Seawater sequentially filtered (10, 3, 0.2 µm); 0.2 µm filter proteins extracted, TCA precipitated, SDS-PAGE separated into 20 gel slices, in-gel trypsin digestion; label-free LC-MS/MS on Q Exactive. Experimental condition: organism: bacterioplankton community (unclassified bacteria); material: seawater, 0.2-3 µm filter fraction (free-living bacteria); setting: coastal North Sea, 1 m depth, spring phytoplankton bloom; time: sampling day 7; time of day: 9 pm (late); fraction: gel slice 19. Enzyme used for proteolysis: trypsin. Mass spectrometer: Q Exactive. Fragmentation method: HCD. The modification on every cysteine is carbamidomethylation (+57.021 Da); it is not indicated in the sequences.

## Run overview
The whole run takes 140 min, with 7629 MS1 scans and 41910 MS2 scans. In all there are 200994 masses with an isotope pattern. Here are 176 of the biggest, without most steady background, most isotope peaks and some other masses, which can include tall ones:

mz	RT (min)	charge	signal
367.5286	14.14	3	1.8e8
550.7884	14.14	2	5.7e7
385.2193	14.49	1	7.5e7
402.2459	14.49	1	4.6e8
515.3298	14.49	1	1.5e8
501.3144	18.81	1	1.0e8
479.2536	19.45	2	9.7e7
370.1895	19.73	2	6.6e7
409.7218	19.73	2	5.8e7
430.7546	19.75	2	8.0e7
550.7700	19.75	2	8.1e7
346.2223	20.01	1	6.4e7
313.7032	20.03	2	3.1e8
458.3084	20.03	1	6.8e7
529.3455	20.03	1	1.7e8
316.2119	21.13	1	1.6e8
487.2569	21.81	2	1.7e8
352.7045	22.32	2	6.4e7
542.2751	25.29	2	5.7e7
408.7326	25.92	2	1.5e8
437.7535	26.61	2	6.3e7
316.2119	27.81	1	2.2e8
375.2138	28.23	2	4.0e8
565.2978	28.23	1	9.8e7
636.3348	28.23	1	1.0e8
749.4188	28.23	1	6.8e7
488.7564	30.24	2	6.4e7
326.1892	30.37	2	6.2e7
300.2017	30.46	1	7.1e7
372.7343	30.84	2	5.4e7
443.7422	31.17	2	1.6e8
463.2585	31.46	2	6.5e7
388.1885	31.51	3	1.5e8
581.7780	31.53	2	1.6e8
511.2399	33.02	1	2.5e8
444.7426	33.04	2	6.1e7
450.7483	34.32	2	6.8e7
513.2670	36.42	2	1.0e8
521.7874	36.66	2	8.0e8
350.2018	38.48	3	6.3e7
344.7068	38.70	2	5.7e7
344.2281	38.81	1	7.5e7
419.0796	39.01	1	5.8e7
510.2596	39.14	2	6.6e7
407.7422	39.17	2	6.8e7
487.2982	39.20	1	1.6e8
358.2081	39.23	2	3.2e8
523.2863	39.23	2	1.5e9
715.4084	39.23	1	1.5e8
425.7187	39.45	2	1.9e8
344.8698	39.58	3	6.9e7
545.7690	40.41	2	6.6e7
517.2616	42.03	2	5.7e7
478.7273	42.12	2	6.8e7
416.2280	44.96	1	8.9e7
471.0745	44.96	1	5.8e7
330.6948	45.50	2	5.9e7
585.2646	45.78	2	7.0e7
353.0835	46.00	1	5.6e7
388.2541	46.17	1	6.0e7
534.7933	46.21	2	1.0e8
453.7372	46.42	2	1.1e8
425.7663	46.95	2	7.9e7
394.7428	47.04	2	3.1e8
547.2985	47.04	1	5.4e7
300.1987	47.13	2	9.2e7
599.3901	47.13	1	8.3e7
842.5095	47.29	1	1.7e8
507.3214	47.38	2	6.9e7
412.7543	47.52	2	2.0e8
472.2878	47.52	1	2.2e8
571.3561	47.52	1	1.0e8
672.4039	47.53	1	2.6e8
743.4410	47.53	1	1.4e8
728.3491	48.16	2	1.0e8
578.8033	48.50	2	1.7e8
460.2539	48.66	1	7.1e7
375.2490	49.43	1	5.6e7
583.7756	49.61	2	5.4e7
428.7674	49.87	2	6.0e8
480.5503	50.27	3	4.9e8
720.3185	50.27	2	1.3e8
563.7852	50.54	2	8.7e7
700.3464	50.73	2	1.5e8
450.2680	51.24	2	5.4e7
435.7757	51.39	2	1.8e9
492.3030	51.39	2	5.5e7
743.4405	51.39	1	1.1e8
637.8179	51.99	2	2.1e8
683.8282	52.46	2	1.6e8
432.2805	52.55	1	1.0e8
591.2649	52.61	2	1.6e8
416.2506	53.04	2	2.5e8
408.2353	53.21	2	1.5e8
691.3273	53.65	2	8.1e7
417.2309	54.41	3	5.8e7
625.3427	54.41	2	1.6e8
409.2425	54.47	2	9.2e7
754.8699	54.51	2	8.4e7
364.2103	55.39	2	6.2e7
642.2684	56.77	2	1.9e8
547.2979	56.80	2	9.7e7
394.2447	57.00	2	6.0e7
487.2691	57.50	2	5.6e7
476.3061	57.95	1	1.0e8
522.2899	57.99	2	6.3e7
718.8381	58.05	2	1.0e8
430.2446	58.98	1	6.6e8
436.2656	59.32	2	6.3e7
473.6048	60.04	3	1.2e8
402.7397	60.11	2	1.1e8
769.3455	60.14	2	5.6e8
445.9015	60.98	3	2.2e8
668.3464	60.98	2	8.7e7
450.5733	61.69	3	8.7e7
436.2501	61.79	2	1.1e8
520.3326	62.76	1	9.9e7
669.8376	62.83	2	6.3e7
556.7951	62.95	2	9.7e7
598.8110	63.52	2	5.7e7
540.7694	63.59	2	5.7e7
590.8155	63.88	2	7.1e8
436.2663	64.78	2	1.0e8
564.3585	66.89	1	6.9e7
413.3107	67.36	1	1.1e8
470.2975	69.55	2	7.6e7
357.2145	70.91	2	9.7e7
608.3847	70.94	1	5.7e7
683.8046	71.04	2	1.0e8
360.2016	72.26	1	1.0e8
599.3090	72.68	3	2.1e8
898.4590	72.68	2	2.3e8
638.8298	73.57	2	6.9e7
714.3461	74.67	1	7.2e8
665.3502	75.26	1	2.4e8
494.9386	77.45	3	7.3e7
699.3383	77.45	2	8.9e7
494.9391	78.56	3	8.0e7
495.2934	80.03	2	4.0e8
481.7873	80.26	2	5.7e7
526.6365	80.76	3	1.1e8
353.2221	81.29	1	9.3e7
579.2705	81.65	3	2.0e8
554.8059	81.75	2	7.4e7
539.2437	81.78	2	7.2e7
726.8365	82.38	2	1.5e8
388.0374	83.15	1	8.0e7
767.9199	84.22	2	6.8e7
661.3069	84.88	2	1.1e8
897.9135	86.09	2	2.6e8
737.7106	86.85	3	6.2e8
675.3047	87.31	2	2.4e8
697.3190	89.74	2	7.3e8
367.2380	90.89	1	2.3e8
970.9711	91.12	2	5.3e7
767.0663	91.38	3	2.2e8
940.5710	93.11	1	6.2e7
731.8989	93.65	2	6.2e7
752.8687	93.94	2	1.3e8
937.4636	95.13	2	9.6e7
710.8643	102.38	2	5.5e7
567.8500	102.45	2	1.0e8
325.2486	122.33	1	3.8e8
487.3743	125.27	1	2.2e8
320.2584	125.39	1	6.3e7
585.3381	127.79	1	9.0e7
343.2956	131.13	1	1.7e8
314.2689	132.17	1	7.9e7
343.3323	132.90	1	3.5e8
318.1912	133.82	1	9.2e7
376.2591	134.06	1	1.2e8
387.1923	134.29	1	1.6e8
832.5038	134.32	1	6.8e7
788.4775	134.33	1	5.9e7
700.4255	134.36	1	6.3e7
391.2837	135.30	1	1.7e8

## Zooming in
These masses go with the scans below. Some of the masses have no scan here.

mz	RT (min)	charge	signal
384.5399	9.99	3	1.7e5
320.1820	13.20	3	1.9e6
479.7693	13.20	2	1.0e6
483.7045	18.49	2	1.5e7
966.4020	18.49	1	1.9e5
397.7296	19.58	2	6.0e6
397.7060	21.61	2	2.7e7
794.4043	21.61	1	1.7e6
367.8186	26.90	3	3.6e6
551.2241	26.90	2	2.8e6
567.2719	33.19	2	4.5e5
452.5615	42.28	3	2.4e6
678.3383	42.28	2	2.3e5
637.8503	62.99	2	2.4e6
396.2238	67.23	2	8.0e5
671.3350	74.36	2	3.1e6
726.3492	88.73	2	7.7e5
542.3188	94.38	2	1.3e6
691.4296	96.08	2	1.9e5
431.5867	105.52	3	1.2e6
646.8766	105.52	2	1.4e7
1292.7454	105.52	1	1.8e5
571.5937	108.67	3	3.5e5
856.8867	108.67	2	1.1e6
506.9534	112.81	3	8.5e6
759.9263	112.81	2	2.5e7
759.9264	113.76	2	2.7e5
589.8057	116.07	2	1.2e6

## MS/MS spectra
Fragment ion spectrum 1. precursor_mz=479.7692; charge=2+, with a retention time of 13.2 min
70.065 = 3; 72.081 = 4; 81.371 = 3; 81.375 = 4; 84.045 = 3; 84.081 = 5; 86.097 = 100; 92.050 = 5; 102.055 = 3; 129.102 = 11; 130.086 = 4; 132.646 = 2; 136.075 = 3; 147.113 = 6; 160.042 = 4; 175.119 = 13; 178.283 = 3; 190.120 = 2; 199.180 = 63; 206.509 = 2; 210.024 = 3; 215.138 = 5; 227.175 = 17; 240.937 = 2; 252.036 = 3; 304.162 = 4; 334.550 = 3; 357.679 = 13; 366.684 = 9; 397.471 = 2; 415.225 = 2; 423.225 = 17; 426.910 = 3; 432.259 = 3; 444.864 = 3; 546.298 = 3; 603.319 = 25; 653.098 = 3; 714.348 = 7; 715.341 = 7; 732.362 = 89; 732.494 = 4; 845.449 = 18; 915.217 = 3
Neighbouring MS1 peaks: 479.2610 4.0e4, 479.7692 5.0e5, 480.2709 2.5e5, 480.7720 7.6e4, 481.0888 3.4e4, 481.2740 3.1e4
First choice: IIEGNKER (confidence 0.99)
Ion assignments: 84.05 is immonium E-18, 84.08 is immonium K-17, 86.10 is immonium L/I, 102.06 is immonium E, 175.12 is y1, 199.18 is a2, 227.18 is b2, 304.16 is y2, 357.68 is y6-18^2, 366.68 is y6^2, 415.23 is y3-17, 423.23 is y7^2, 432.26 is y3, 546.30 is y4, 603.32 is y5, 714.35 is y6-18, 715.34 is y6-17, 732.36 is y6, 845.45 is y7

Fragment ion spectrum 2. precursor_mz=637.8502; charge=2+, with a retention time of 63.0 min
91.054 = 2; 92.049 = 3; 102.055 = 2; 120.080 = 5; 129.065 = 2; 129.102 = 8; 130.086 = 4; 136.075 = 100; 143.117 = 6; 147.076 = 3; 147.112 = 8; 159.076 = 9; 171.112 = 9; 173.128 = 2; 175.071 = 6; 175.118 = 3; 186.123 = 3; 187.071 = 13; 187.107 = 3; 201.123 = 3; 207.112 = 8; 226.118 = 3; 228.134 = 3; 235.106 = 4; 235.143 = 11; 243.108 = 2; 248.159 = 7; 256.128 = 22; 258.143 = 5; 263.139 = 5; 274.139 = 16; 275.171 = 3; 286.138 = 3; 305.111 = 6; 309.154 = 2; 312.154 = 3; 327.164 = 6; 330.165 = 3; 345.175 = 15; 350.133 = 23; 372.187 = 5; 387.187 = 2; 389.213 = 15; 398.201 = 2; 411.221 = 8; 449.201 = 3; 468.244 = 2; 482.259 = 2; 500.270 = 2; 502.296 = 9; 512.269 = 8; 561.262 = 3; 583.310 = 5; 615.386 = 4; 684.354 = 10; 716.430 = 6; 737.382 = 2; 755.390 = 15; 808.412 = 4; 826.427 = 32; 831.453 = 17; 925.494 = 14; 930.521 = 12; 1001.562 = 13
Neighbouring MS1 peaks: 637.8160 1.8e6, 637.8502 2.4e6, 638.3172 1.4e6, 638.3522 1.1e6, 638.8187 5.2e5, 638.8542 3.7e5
First choice: TAVATDTIINQK (confidence 0.99)
Ion assignments: 129.10 is y1-18, 130.09 is y1-17, 147.11 is y1, 258.14 is y2-17, 275.17 is y2, 372.19 is y3-17, 389.21 is y3, 502.30 is y4, 615.39 is y5, 716.43 is y6, 755.39 is b8-18, 831.45 is y7

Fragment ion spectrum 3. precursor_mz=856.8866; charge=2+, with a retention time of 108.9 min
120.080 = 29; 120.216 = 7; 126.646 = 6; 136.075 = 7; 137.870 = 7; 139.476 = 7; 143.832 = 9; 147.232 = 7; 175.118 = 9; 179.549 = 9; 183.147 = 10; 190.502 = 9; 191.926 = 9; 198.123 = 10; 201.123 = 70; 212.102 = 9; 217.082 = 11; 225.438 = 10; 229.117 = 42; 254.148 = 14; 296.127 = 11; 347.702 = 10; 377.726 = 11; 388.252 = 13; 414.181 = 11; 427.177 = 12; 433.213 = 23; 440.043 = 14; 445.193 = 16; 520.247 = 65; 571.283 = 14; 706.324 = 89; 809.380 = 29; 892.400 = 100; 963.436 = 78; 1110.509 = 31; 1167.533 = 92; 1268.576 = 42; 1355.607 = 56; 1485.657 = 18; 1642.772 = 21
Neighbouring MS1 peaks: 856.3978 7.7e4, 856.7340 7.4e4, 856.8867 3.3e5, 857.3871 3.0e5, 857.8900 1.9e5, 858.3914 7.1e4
First choice: DIESTGFAWWSGNSR (confidence 0.99)
Ion assignments: 120.08 is immonium F, 175.12 is y1, 201.12 is a2, 217.08 is internal ES, 229.12 is b2, 427.18 is b4-18, 433.21 is y4, 445.19 is b4, 520.25 is y5, 706.32 is y6, 892.40 is y7, 963.44 is y8, 1110.51 is y9, 1167.53 is y10, 1268.58 is y11, 1355.61 is y12

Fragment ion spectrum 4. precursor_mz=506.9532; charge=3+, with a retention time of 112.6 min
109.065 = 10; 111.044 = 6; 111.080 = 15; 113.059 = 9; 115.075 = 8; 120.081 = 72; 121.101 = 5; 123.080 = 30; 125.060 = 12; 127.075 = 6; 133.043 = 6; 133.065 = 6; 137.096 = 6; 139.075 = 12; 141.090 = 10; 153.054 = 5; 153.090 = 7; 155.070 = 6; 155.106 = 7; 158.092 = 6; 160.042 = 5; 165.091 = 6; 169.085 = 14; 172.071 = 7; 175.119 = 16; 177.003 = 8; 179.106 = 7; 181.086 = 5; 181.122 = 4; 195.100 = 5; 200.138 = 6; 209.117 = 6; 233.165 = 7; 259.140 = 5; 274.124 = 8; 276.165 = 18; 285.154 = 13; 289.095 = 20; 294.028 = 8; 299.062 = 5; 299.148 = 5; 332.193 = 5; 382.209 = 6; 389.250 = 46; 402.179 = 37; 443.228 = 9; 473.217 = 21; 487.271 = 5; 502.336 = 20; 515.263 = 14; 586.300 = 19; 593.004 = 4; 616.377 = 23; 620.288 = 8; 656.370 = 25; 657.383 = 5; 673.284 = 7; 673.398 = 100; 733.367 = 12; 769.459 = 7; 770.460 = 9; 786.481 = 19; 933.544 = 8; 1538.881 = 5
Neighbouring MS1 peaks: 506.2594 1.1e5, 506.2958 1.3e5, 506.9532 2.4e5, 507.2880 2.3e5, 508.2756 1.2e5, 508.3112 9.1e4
First choice: ICQLAFLGQIVTR (confidence 0.98)
Ion assignments: 120.08 is immonium F, 133.04 is immonium C(cam), 158.09 is y1-17, 175.12 is y1, 259.14 is y2-17, 274.12 is b2, 276.17 is y2, 289.10 is internal CQ, 402.18 is b3, 473.22 is internal CQLA, 487.27 is a4, 515.26 is b4, 586.30 is b5, 616.38 is y5, 656.37 is y6-17, 673.40 is y6, 733.37 is b6, 769.46 is y7-17, 786.48 is y7, 933.54 is y8

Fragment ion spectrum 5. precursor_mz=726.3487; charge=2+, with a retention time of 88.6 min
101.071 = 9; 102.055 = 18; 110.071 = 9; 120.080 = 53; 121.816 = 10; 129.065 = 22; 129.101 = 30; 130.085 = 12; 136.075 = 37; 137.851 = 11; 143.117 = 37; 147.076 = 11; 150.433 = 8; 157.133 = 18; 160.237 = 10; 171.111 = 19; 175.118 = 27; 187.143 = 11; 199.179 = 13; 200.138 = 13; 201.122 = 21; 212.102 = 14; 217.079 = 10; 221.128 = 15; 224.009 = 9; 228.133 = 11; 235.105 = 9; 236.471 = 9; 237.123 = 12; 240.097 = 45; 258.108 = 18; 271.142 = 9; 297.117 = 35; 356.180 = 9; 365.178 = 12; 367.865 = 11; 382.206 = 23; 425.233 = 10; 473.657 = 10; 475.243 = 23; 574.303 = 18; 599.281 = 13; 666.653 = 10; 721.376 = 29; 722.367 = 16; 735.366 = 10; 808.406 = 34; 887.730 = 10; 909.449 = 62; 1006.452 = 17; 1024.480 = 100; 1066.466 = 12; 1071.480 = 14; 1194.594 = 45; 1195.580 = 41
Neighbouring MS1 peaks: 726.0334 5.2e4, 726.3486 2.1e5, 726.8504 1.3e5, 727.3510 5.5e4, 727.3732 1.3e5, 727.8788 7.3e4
First choice: EQGIDTSFVNWR (confidence 0.99)
Ion assignments: 101.07 is immonium Q, 102.06 is a1, 120.08 is immonium F, 143.12 is internal GI-28, 171.11 is internal GI, 175.12 is y1, 217.08 is internal DT, 235.11 is internal SF, 240.10 is b2-18, 258.11 is b2, 297.12 is b3-18, 475.24 is y3, 574.30 is y4, 721.38 is y5, 808.41 is y6, 909.45 is y7, 1024.48 is y8, 1194.59 is y10

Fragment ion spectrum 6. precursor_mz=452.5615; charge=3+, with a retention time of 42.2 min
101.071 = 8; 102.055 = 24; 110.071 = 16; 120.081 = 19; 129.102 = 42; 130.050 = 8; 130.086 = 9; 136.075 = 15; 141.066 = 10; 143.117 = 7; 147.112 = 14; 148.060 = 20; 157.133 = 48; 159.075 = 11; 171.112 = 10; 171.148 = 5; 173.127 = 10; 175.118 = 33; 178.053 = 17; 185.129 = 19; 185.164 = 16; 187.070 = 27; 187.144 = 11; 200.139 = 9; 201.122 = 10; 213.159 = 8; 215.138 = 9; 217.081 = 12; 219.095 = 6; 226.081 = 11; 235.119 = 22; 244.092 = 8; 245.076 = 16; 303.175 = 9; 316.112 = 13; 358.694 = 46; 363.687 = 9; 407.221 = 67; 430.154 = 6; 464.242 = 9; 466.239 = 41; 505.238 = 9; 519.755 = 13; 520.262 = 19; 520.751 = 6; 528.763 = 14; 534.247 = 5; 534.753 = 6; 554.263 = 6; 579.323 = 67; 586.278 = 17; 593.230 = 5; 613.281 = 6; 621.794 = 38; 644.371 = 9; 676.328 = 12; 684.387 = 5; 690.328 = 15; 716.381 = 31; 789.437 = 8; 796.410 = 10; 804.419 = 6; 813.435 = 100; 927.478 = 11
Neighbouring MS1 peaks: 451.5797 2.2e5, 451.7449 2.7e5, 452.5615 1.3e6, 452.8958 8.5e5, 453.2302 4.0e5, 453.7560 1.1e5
First choice: IADENPHLYQR (confidence 0.99)
Ion assignments: 101.07 is immonium Q, 102.06 is immonium E, 110.07 is immonium H, 136.08 is immonium Y, 157.13 is a2, 159.08 is internal AD-28, 175.12 is y1, 185.13 is b2, 187.07 is internal AD, 217.08 is internal DE-28, 226.08 is internal EN-18, 235.12 is internal PH, 244.09 is internal EN, 245.08 is internal DE, 303.18 is y2, 316.11 is internal ADE, 358.69 is y5^2, 407.22 is y6^2, 430.15 is internal ADEN, 464.24 is y7^2, 466.24 is y3, 519.76 is y8-18^2, 528.76 is y8^2, 579.32 is y4, 586.28 is y9^2, 613.28 is y10-17^2, 621.79 is y10^2, 716.38 is y5, 796.41 is y6-17, 813.44 is y6, 927.48 is y7

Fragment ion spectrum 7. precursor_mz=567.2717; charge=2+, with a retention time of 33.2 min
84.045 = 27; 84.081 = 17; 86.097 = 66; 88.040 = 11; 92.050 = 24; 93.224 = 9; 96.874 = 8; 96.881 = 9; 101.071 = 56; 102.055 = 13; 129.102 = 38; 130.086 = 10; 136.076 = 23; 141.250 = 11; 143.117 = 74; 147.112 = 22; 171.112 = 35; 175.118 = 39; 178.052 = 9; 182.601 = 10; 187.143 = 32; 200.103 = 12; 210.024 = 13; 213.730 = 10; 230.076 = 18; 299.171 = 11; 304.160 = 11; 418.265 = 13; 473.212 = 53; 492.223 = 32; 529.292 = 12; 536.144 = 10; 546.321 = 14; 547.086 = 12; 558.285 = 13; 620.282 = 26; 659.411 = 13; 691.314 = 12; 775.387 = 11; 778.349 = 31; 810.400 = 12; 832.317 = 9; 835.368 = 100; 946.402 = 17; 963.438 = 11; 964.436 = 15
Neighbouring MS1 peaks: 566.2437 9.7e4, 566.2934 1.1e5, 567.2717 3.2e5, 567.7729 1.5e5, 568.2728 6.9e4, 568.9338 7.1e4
First choice: GLQGSAQGMER (confidence 0.99)
Ion assignments: 84.05 is immonium E-18, 86.10 is immonium L/I, 101.07 is immonium Q, 102.06 is immonium E, 143.12 is a2, 171.11 is b2, 175.12 is y1, 200.10 is internal AQ, 299.17 is b3, 304.16 is y2, 473.21 is y9-18^2, 492.22 is y4, 620.28 is y5, 691.31 is y6, 778.35 is y7, 835.37 is y8, 946.40 is y9-17, 963.44 is y9

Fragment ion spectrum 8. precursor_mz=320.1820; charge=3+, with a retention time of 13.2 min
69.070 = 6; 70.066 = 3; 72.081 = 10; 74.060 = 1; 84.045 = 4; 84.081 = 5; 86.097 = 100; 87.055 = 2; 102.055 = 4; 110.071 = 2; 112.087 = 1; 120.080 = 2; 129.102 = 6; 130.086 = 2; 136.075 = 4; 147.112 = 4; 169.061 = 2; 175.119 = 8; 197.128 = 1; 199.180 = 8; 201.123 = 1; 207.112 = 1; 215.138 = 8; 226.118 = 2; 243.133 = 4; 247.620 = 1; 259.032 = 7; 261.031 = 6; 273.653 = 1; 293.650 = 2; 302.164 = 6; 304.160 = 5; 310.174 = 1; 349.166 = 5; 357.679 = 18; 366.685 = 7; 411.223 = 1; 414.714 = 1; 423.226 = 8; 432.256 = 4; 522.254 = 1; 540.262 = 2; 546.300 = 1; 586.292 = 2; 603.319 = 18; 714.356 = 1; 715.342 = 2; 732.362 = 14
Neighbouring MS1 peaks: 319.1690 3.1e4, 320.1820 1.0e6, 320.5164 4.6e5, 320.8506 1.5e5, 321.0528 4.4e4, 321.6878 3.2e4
Same neutral mass as scan 1, at another charge and at about the same time. Recurring here: that scan's y1, y2, y3, y4, y5, y6, y6^2 and y7^2.
First choice: IIEGNKER (confidence 0.99)
Ion assignments: 84.05 is immonium E-18, 84.08 is immonium K-17, 86.10 is immonium L/I, 87.06 is immonium N, 102.06 is immonium E, 112.09 is immonium R-17, 175.12 is y1, 199.18 is a2, 215.14 is internal IE-28, 243.13 is internal IE, 273.65 is y4^2, 293.65 is y5-17^2, 302.16 is y5^2, 304.16 is y2, 357.68 is y6-18^2, 366.69 is y6^2, 414.71 is y7-17^2, 423.23 is y7^2, 432.26 is y3, 546.30 is y4, 586.29 is y5-17, 603.32 is y5, 714.36 is y6-18, 715.34 is y6-17, 732.36 is y6

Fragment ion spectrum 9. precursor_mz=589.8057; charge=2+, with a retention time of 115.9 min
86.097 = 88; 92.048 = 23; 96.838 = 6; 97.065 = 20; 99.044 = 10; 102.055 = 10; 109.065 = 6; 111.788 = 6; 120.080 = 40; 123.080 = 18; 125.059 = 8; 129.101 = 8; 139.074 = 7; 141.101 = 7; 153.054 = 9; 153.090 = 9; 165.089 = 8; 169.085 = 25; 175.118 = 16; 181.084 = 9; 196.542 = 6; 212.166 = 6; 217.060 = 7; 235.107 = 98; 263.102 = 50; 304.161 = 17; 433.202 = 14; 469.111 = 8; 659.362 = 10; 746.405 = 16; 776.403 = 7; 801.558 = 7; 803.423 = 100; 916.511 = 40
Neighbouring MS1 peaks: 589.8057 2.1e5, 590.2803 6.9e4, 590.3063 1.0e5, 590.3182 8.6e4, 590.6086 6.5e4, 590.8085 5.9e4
First choice: DFLGSILEER (confidence 0.99)
Ion assignments: 86.10 is immonium L/I, 102.06 is immonium E, 120.08 is immonium F, 175.12 is y1, 235.11 is a2, 263.10 is b2, 304.16 is y2, 433.20 is b4, 746.41 is b7, 803.42 is y7, 916.51 is y8

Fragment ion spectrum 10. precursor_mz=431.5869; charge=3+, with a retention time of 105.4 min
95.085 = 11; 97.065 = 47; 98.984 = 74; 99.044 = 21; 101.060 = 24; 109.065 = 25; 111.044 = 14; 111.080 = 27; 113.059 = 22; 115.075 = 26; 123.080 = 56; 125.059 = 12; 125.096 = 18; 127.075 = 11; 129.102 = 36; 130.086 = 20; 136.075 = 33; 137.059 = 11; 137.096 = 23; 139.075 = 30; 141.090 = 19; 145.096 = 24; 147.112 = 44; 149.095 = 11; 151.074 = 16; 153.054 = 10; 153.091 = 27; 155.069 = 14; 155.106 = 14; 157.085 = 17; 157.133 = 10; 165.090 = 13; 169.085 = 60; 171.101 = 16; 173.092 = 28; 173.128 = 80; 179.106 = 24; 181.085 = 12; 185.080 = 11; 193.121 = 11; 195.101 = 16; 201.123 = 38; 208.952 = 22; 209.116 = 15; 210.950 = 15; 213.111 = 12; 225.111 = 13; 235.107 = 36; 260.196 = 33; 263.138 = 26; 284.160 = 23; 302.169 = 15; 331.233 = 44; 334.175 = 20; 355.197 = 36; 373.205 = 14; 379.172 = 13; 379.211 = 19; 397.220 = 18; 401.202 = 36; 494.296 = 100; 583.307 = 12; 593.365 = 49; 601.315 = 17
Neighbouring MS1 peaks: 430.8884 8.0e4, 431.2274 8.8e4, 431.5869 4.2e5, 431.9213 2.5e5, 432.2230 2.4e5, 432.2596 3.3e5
First choice: TVTALDVVYALK (confidence 0.99)
Ion assignments: 129.10 is y1-18, 130.09 is y1-17, 136.08 is immonium Y, 147.11 is y1, 173.13 is a2, 201.12 is b2, 260.20 is y2, 284.16 is b3-18, 302.17 is b3, 331.23 is y3, 334.18 is internal VYA, 355.20 is b4-18, 373.21 is b4, 401.20 is internal TALD, 494.30 is y4, 583.31 is b6-18, 593.37 is y5, 601.32 is b6

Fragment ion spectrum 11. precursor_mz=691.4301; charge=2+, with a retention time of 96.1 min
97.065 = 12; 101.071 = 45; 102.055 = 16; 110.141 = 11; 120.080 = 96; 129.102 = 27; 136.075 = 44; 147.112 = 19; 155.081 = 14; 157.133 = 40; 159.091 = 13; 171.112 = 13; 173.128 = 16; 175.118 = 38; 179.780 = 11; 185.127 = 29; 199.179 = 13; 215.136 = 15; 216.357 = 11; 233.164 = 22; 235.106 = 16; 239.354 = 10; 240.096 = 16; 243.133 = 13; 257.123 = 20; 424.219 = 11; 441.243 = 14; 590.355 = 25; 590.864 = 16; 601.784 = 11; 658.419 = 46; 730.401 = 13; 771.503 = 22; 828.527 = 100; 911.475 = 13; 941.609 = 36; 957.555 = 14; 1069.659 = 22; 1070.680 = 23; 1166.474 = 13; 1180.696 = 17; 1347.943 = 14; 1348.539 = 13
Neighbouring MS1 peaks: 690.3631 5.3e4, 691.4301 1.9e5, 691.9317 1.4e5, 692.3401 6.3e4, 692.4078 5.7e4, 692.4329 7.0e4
First choice: ALQQLGLGVTLIR (confidence 0.99)
Ion assignments: 101.07 is immonium Q, 157.13 is a2, 171.11 is internal LG, 175.12 is y1, 185.13 is b2, 215.14 is internal TL, 257.12 is internal QQ, 424.22 is b4-17, 441.24 is b4, 590.36 is y11-18^2, 658.42 is y6, 771.50 is y7, 828.53 is y8, 941.61 is y9, 1069.66 is y10, 1180.70 is y11-17

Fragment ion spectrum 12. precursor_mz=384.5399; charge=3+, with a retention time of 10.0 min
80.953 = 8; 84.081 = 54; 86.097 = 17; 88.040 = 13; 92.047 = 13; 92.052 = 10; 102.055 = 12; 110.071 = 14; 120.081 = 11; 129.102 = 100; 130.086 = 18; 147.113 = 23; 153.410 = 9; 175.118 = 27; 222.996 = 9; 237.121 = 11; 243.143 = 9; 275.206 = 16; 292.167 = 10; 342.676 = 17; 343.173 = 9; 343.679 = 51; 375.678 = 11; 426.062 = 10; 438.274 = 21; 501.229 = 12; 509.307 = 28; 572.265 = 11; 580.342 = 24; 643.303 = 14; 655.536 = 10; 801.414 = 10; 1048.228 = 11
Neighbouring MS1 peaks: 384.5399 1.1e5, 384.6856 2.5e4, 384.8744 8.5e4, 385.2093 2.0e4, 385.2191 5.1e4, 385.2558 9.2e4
First choice: NKEEAAAYKK (confidence 0.99)
Ion assignments: 84.08 is immonium K-17, 102.06 is immonium E, 129.10 is y1-18, 130.09 is y1-17, 147.11 is y1, 243.14 is b2, 275.21 is y2, 438.27 is y3, 501.23 is b4, 509.31 is y4, 572.27 is b5, 580.34 is y5, 643.30 is b6

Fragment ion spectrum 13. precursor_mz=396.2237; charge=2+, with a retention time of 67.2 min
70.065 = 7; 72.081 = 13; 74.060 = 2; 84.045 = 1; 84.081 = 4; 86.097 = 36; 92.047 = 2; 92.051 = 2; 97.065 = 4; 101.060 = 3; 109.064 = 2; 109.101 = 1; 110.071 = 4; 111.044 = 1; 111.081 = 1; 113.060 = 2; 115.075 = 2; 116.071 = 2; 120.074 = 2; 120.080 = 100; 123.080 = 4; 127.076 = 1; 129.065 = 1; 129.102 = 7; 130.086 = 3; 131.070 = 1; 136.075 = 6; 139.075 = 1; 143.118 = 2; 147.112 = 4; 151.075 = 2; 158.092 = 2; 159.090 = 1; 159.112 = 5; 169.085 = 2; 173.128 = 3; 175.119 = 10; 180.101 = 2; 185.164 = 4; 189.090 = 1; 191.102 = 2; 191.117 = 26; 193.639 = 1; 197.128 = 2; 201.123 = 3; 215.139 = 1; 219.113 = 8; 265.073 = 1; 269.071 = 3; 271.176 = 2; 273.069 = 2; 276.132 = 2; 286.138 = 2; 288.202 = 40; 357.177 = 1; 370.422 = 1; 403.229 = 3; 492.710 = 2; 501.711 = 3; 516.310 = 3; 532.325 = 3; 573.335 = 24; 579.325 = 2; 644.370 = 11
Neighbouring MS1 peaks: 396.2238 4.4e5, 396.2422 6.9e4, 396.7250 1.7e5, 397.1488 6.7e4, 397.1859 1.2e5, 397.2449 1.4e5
First choice: no confident match

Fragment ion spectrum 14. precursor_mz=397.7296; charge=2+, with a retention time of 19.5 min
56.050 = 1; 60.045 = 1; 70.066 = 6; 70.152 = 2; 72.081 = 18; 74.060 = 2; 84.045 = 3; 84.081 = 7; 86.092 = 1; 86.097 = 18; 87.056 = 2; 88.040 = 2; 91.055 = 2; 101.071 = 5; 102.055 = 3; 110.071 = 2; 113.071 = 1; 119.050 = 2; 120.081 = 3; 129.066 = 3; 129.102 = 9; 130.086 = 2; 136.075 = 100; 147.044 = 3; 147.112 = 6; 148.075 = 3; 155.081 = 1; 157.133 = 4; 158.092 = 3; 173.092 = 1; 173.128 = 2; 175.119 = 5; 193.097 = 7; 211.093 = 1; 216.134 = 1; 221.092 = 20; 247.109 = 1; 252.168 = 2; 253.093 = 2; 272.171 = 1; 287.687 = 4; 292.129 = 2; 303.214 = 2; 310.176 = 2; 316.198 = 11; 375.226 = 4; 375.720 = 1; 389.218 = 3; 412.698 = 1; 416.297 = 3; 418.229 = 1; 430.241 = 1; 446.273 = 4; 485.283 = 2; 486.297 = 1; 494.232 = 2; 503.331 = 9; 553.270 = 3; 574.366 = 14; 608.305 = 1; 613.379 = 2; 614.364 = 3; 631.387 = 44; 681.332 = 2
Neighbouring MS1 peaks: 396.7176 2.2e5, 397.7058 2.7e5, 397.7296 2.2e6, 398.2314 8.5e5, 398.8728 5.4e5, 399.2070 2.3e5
First choice: YGASLRK (confidence 0.90)
Ion assignments: 60.05 is immonium S, 84.08 is immonium K-17, 86.10 is immonium L/I, 101.07 is internal GA-28, 129.07 is internal GA, 129.10 is y1-18, 130.09 is y1-17, 136.08 is immonium Y, 147.11 is y1, 193.10 is a2, 221.09 is b2, 252.17 is y4^2, 287.69 is y5^2, 292.13 is b3, 303.21 is y2, 316.20 is y6^2, 389.22 is p-17^2, 416.30 is y3, 503.33 is y4, 574.37 is y5, 613.38 is y6-18, 614.36 is y6-17, 631.39 is y6

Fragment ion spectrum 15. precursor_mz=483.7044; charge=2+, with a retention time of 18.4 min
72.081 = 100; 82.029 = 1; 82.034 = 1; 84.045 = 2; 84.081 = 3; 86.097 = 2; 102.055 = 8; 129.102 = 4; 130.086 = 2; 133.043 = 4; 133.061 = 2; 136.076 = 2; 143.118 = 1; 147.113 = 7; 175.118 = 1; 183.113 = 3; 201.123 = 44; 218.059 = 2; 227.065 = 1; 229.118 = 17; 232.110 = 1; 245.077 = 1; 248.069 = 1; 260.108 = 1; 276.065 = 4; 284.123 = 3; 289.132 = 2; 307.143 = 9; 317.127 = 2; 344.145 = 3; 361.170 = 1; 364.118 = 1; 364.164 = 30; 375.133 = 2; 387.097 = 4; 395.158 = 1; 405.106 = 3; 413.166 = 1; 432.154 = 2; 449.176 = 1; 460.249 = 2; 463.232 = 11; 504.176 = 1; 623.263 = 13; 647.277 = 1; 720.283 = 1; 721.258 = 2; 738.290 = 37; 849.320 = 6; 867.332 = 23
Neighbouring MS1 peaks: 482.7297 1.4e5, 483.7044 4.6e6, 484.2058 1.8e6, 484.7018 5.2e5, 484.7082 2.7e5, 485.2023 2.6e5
First choice: VEDCVGCK (confidence 0.99)
Ion assignments: 72.08 is immonium V, 84.05 is immonium E-18, 84.08 is immonium K-17, 102.06 is immonium E, 129.10 is y1-18, 130.09 is y1-17, 133.04 is immonium C(cam), 147.11 is y1, 201.12 is a2, 218.06 is internal GC, 227.07 is internal ED-18, 229.12 is b2, 232.11 is internal CV-28, 245.08 is internal ED, 248.07 is internal DC-28, 260.11 is internal CV, 276.07 is internal DC, 289.13 is y2-18, 307.14 is y2, 317.13 is internal CVG, 344.15 is b3, 364.16 is y3, 375.13 is internal DCV, 387.10 is internal EDC-18, 405.11 is internal EDC, 432.15 is internal DCVG, 463.23 is y4, 504.18 is b4, 623.26 is y5, 720.28 is y6-18, 721.26 is y6-17, 738.29 is y6, 849.32 is y7-18, 867.33 is y7

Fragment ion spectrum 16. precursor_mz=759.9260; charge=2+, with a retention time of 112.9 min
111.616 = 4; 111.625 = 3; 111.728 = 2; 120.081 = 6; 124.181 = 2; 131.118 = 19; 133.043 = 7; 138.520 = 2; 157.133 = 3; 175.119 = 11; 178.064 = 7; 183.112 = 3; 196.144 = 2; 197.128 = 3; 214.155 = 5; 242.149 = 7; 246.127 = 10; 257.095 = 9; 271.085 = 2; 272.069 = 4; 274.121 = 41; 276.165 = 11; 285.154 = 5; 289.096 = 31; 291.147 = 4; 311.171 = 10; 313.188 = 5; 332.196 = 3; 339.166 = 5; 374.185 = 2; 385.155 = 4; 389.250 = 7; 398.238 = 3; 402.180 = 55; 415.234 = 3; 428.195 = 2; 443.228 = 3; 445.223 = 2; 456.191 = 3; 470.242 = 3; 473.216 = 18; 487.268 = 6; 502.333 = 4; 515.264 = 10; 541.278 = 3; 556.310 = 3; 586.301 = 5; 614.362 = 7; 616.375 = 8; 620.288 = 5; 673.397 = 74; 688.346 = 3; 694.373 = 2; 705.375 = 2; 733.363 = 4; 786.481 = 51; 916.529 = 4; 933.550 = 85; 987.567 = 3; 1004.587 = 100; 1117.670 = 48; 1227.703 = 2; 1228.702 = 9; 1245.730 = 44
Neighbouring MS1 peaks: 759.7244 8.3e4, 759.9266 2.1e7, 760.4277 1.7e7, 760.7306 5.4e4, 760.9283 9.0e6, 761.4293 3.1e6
The same neutral mass as scan 4, in a different charge state and at about the same time. Shared peaks include that scan's b5, b6, y1, y2, y5, y6, y7 and y8.
First choice: ICQLAFLGQIVTR (confidence 0.98)
Ion assignments: 120.08 is immonium F, 133.04 is immonium C(cam), 175.12 is y1, 214.16 is internal QL-28, 242.15 is internal QL, 246.13 is a2, 274.12 is b2, 276.17 is y2, 289.10 is internal CQ, 313.19 is internal QLA, 332.20 is internal LAF, 374.19 is a3, 385.16 is b3-17, 398.24 is internal GQIV, 402.18 is b3, 473.22 is internal CQLA, 487.27 is a4, 515.26 is b4, 586.30 is b5, 614.36 is y11-18^2, 616.38 is y5, 673.40 is y6, 694.37 is y12-18^2, 705.38 is a6, 733.36 is b6, 786.48 is y7, 916.53 is y8-17, 933.55 is y8, 987.57 is y9-17, 1004.59 is y9, 1117.67 is y10, 1228.70 is y11-17, 1245.73 is y11

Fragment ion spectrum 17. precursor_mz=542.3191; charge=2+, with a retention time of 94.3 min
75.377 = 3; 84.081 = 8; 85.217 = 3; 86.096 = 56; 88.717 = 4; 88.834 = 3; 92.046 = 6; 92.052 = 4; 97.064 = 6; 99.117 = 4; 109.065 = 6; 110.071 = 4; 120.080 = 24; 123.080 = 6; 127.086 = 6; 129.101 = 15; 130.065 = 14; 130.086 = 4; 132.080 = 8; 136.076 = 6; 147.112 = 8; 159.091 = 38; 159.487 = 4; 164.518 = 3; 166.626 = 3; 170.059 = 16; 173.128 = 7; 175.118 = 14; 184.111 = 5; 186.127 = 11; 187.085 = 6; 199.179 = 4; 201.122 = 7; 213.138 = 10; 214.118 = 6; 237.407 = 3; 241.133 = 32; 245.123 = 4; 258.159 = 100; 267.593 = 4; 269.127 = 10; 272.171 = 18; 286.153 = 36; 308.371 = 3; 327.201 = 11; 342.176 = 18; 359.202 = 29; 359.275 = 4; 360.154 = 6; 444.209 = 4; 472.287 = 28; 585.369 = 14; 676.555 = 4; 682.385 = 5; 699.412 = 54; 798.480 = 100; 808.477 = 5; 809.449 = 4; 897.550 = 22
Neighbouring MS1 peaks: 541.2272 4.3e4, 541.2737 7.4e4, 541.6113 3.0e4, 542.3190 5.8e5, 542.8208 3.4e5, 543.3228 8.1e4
First choice: WVVNLLPSR (confidence 0.99)
Ion assignments: 86.10 is immonium L/I, 159.09 is immonium W, 175.12 is y1, 214.12 is internal VN, 245.12 is y2-17, 258.16 is a2, 286.15 is b2, 327.20 is internal VNL, 342.18 is y3-17, 359.20 is y3, 472.29 is y4, 585.37 is y5, 682.39 is y6-17, 699.41 is y6, 798.48 is y7, 897.55 is y8

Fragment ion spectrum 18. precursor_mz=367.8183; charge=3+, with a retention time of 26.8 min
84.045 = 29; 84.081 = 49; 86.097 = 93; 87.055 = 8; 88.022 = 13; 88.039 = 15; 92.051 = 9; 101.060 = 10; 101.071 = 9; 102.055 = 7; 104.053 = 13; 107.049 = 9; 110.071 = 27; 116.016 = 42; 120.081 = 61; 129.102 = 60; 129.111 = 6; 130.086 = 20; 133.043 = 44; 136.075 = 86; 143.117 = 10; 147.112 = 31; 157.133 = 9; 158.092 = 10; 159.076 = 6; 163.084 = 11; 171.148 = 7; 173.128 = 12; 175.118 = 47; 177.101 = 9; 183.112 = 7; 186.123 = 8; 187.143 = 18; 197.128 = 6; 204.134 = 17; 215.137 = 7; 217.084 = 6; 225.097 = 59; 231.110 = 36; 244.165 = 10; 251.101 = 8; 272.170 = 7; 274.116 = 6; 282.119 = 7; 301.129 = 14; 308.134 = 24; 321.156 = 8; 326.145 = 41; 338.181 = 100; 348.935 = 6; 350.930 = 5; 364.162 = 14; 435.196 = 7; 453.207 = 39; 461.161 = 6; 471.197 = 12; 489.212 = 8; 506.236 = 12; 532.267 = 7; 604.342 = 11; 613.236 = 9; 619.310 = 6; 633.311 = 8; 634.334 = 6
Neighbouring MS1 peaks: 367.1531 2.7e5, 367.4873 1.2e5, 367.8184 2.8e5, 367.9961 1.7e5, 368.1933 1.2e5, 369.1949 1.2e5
First choice: SHTYCDYR (confidence 0.99)
Ion assignments: 88.04 is immonium D, 110.07 is immonium H, 133.04 is immonium C(cam), 136.08 is immonium Y, 158.09 is y1-17, 175.12 is y1, 225.10 is b2, 308.13 is b3-18, 321.16 is y2-17, 326.15 is b3, 338.18 is y2, 435.20 is y3-18, 453.21 is y3, 471.20 is b4-18, 489.21 is b4, 613.24 is y4

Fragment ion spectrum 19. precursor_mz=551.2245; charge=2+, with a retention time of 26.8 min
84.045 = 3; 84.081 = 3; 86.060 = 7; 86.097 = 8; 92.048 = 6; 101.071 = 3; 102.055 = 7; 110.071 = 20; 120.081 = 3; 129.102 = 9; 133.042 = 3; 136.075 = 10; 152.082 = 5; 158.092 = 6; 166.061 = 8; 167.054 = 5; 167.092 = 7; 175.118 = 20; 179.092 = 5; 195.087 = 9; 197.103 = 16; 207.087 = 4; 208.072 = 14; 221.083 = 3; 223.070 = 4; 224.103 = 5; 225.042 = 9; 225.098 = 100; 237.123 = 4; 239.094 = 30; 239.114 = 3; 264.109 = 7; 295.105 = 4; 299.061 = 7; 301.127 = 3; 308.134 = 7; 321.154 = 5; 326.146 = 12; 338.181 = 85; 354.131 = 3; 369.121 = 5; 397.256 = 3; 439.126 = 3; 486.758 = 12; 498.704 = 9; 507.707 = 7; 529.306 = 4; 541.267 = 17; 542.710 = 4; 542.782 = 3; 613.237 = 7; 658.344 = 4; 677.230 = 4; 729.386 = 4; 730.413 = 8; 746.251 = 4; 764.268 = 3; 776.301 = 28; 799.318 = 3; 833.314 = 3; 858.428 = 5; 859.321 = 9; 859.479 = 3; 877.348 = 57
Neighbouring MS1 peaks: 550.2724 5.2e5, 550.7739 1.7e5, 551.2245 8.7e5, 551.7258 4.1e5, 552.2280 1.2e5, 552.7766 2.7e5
The same neutral mass as scan 18, at another charge and at about the same time. Shared peaks include that scan's b2, b3, y1, y2 and y4.
First choice: SHTYCDYR (confidence 0.99)
Ion assignments: 110.07 is immonium H, 133.04 is immonium C(cam), 136.08 is immonium Y, 158.09 is y1-17, 175.12 is y1, 197.10 is a2, 207.09 is b2-18, 225.10 is b2, 239.11 is internal HT, 308.13 is b3-18, 321.15 is y2-17, 326.15 is b3, 338.18 is y2, 439.13 is internal YCD, 498.70 is y7-18^2, 507.71 is y7^2, 542.71 is p-17^2, 613.24 is y4, 746.25 is b6-18, 764.27 is b6, 776.30 is y5, 877.35 is y6

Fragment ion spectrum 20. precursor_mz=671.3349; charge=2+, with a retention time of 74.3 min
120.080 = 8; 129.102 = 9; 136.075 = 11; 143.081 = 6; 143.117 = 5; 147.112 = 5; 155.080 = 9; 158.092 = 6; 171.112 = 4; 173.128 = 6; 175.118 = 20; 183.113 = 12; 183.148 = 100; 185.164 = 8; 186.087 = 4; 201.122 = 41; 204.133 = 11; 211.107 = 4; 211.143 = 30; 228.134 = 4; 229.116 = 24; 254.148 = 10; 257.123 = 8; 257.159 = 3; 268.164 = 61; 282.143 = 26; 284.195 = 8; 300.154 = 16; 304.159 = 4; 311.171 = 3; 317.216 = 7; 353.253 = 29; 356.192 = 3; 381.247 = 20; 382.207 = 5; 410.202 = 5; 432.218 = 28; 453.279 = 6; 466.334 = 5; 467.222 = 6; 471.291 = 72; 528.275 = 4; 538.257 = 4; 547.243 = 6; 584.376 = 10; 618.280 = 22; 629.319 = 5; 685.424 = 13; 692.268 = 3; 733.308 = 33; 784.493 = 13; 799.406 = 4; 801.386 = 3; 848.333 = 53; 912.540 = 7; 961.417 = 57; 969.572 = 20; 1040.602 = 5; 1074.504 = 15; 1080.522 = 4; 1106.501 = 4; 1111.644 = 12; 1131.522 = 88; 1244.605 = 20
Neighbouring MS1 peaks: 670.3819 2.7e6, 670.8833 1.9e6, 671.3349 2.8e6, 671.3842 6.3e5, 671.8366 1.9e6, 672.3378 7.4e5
First choice: PLGLLDDADQER (confidence 0.99)
Ion assignments: 143.12 is internal LG-28, 158.09 is y1-17, 171.11 is internal LG, 175.12 is y1, 183.15 is a2, 201.12 is internal LD-28, 211.14 is b2, 229.12 is internal LD, 268.16 is b3, 284.20 is internal LGL, 304.16 is y2, 353.25 is a4, 381.25 is b4, 432.22 is y3, 547.24 is y4, 618.28 is y5, 733.31 is y6, 848.33 is y7, 961.42 is y8, 1074.50 is y9, 1131.52 is y10, 1244.61 is y11

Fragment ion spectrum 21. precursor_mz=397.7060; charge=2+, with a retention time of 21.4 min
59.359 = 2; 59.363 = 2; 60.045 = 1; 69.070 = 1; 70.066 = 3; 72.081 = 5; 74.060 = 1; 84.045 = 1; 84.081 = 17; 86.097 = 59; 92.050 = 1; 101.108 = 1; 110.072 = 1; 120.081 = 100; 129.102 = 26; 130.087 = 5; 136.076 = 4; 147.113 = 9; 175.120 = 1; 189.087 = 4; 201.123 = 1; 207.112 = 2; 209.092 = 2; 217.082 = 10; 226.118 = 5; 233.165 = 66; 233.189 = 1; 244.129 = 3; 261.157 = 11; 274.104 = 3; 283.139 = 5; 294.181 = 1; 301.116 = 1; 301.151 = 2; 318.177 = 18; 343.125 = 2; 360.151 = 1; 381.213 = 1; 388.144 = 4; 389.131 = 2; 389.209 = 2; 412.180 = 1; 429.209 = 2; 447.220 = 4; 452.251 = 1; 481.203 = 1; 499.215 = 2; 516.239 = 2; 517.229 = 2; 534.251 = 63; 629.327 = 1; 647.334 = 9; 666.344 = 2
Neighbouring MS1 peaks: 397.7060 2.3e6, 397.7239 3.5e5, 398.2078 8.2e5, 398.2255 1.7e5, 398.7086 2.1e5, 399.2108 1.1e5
First choice: FISEGNK (confidence 0.99)
Ion assignments: 60.05 is immonium S, 84.05 is immonium E-18, 84.08 is immonium K-17, 86.10 is immonium L/I, 101.11 is immonium K, 120.08 is immonium F, 129.10 is y1-18, 130.09 is y1-17, 147.11 is y1, 189.09 is internal SE-28, 201.12 is internal IS, 217.08 is internal SE, 233.17 is a2, 244.13 is y2-17, 261.16 is b2, 274.10 is internal SEG, 301.12 is internal EGN, 301.15 is y3-17, 318.18 is y3, 388.14 is internal SEGN, 429.21 is y4-18, 447.22 is y4, 516.24 is b5-18, 517.23 is y5-17, 534.25 is b5, 629.33 is y6-18, 647.33 is y6

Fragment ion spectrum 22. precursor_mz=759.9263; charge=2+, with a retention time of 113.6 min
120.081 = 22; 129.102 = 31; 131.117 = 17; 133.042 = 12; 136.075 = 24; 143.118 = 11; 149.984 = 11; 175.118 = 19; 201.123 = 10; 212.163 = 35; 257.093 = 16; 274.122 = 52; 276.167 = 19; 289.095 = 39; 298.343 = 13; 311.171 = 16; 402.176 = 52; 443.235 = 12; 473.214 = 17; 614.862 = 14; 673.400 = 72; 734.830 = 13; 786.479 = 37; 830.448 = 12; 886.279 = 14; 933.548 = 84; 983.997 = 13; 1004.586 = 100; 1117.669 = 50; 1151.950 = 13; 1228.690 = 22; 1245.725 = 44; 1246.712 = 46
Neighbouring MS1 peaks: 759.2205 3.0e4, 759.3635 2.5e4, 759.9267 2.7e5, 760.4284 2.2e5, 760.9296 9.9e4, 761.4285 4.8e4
Same neutral mass as scan 4, at another charge. The peaks in common include scan 4's b2, b3, y1, y2, y6, y7 and y8.
First choice: ICQLAFLGQIVTR (confidence 0.99)
Ion assignments: 120.08 is immonium F, 133.04 is immonium C(cam), 175.12 is y1, 201.12 is internal VT, 274.12 is b2, 276.17 is y2, 289.10 is internal CQ, 402.18 is b3, 473.21 is internal CQLA, 673.40 is y6, 786.48 is y7, 933.55 is y8, 1004.59 is y9, 1117.67 is y10, 1228.69 is y11-17, 1245.73 is y11

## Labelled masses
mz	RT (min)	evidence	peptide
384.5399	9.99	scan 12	NKEEAAAYKK
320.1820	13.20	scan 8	IIEGNKER
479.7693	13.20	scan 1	IIEGNKER
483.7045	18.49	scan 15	VEDCVGCK
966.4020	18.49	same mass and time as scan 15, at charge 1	VEDCVGCK
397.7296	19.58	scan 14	YGASLRK
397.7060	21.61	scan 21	FISEGNK
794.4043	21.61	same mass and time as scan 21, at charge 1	FISEGNK
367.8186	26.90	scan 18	SHTYCDYR
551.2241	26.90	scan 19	SHTYCDYR
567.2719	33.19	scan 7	GLQGSAQGMER
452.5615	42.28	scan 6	IADENPHLYQR
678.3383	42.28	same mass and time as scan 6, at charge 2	IADENPHLYQR
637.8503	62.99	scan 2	TAVATDTIINQK
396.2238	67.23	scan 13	unassigned
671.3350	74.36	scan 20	PLGLLDDADQER
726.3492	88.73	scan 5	EQGIDTSFVNWR
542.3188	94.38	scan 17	WVVNLLPSR
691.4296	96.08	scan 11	ALQQLGLGVTLIR
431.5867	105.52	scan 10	TVTALDVVYALK
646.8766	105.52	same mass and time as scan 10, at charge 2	TVTALDVVYALK
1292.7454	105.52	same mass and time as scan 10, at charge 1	TVTALDVVYALK
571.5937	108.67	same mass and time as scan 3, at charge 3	DIESTGFAWWSGNSR
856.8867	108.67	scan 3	DIESTGFAWWSGNSR
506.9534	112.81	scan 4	ICQLAFLGQIVTR
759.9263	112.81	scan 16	ICQLAFLGQIVTR
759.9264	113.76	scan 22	ICQLAFLGQIVTR
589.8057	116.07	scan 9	DFLGSILEER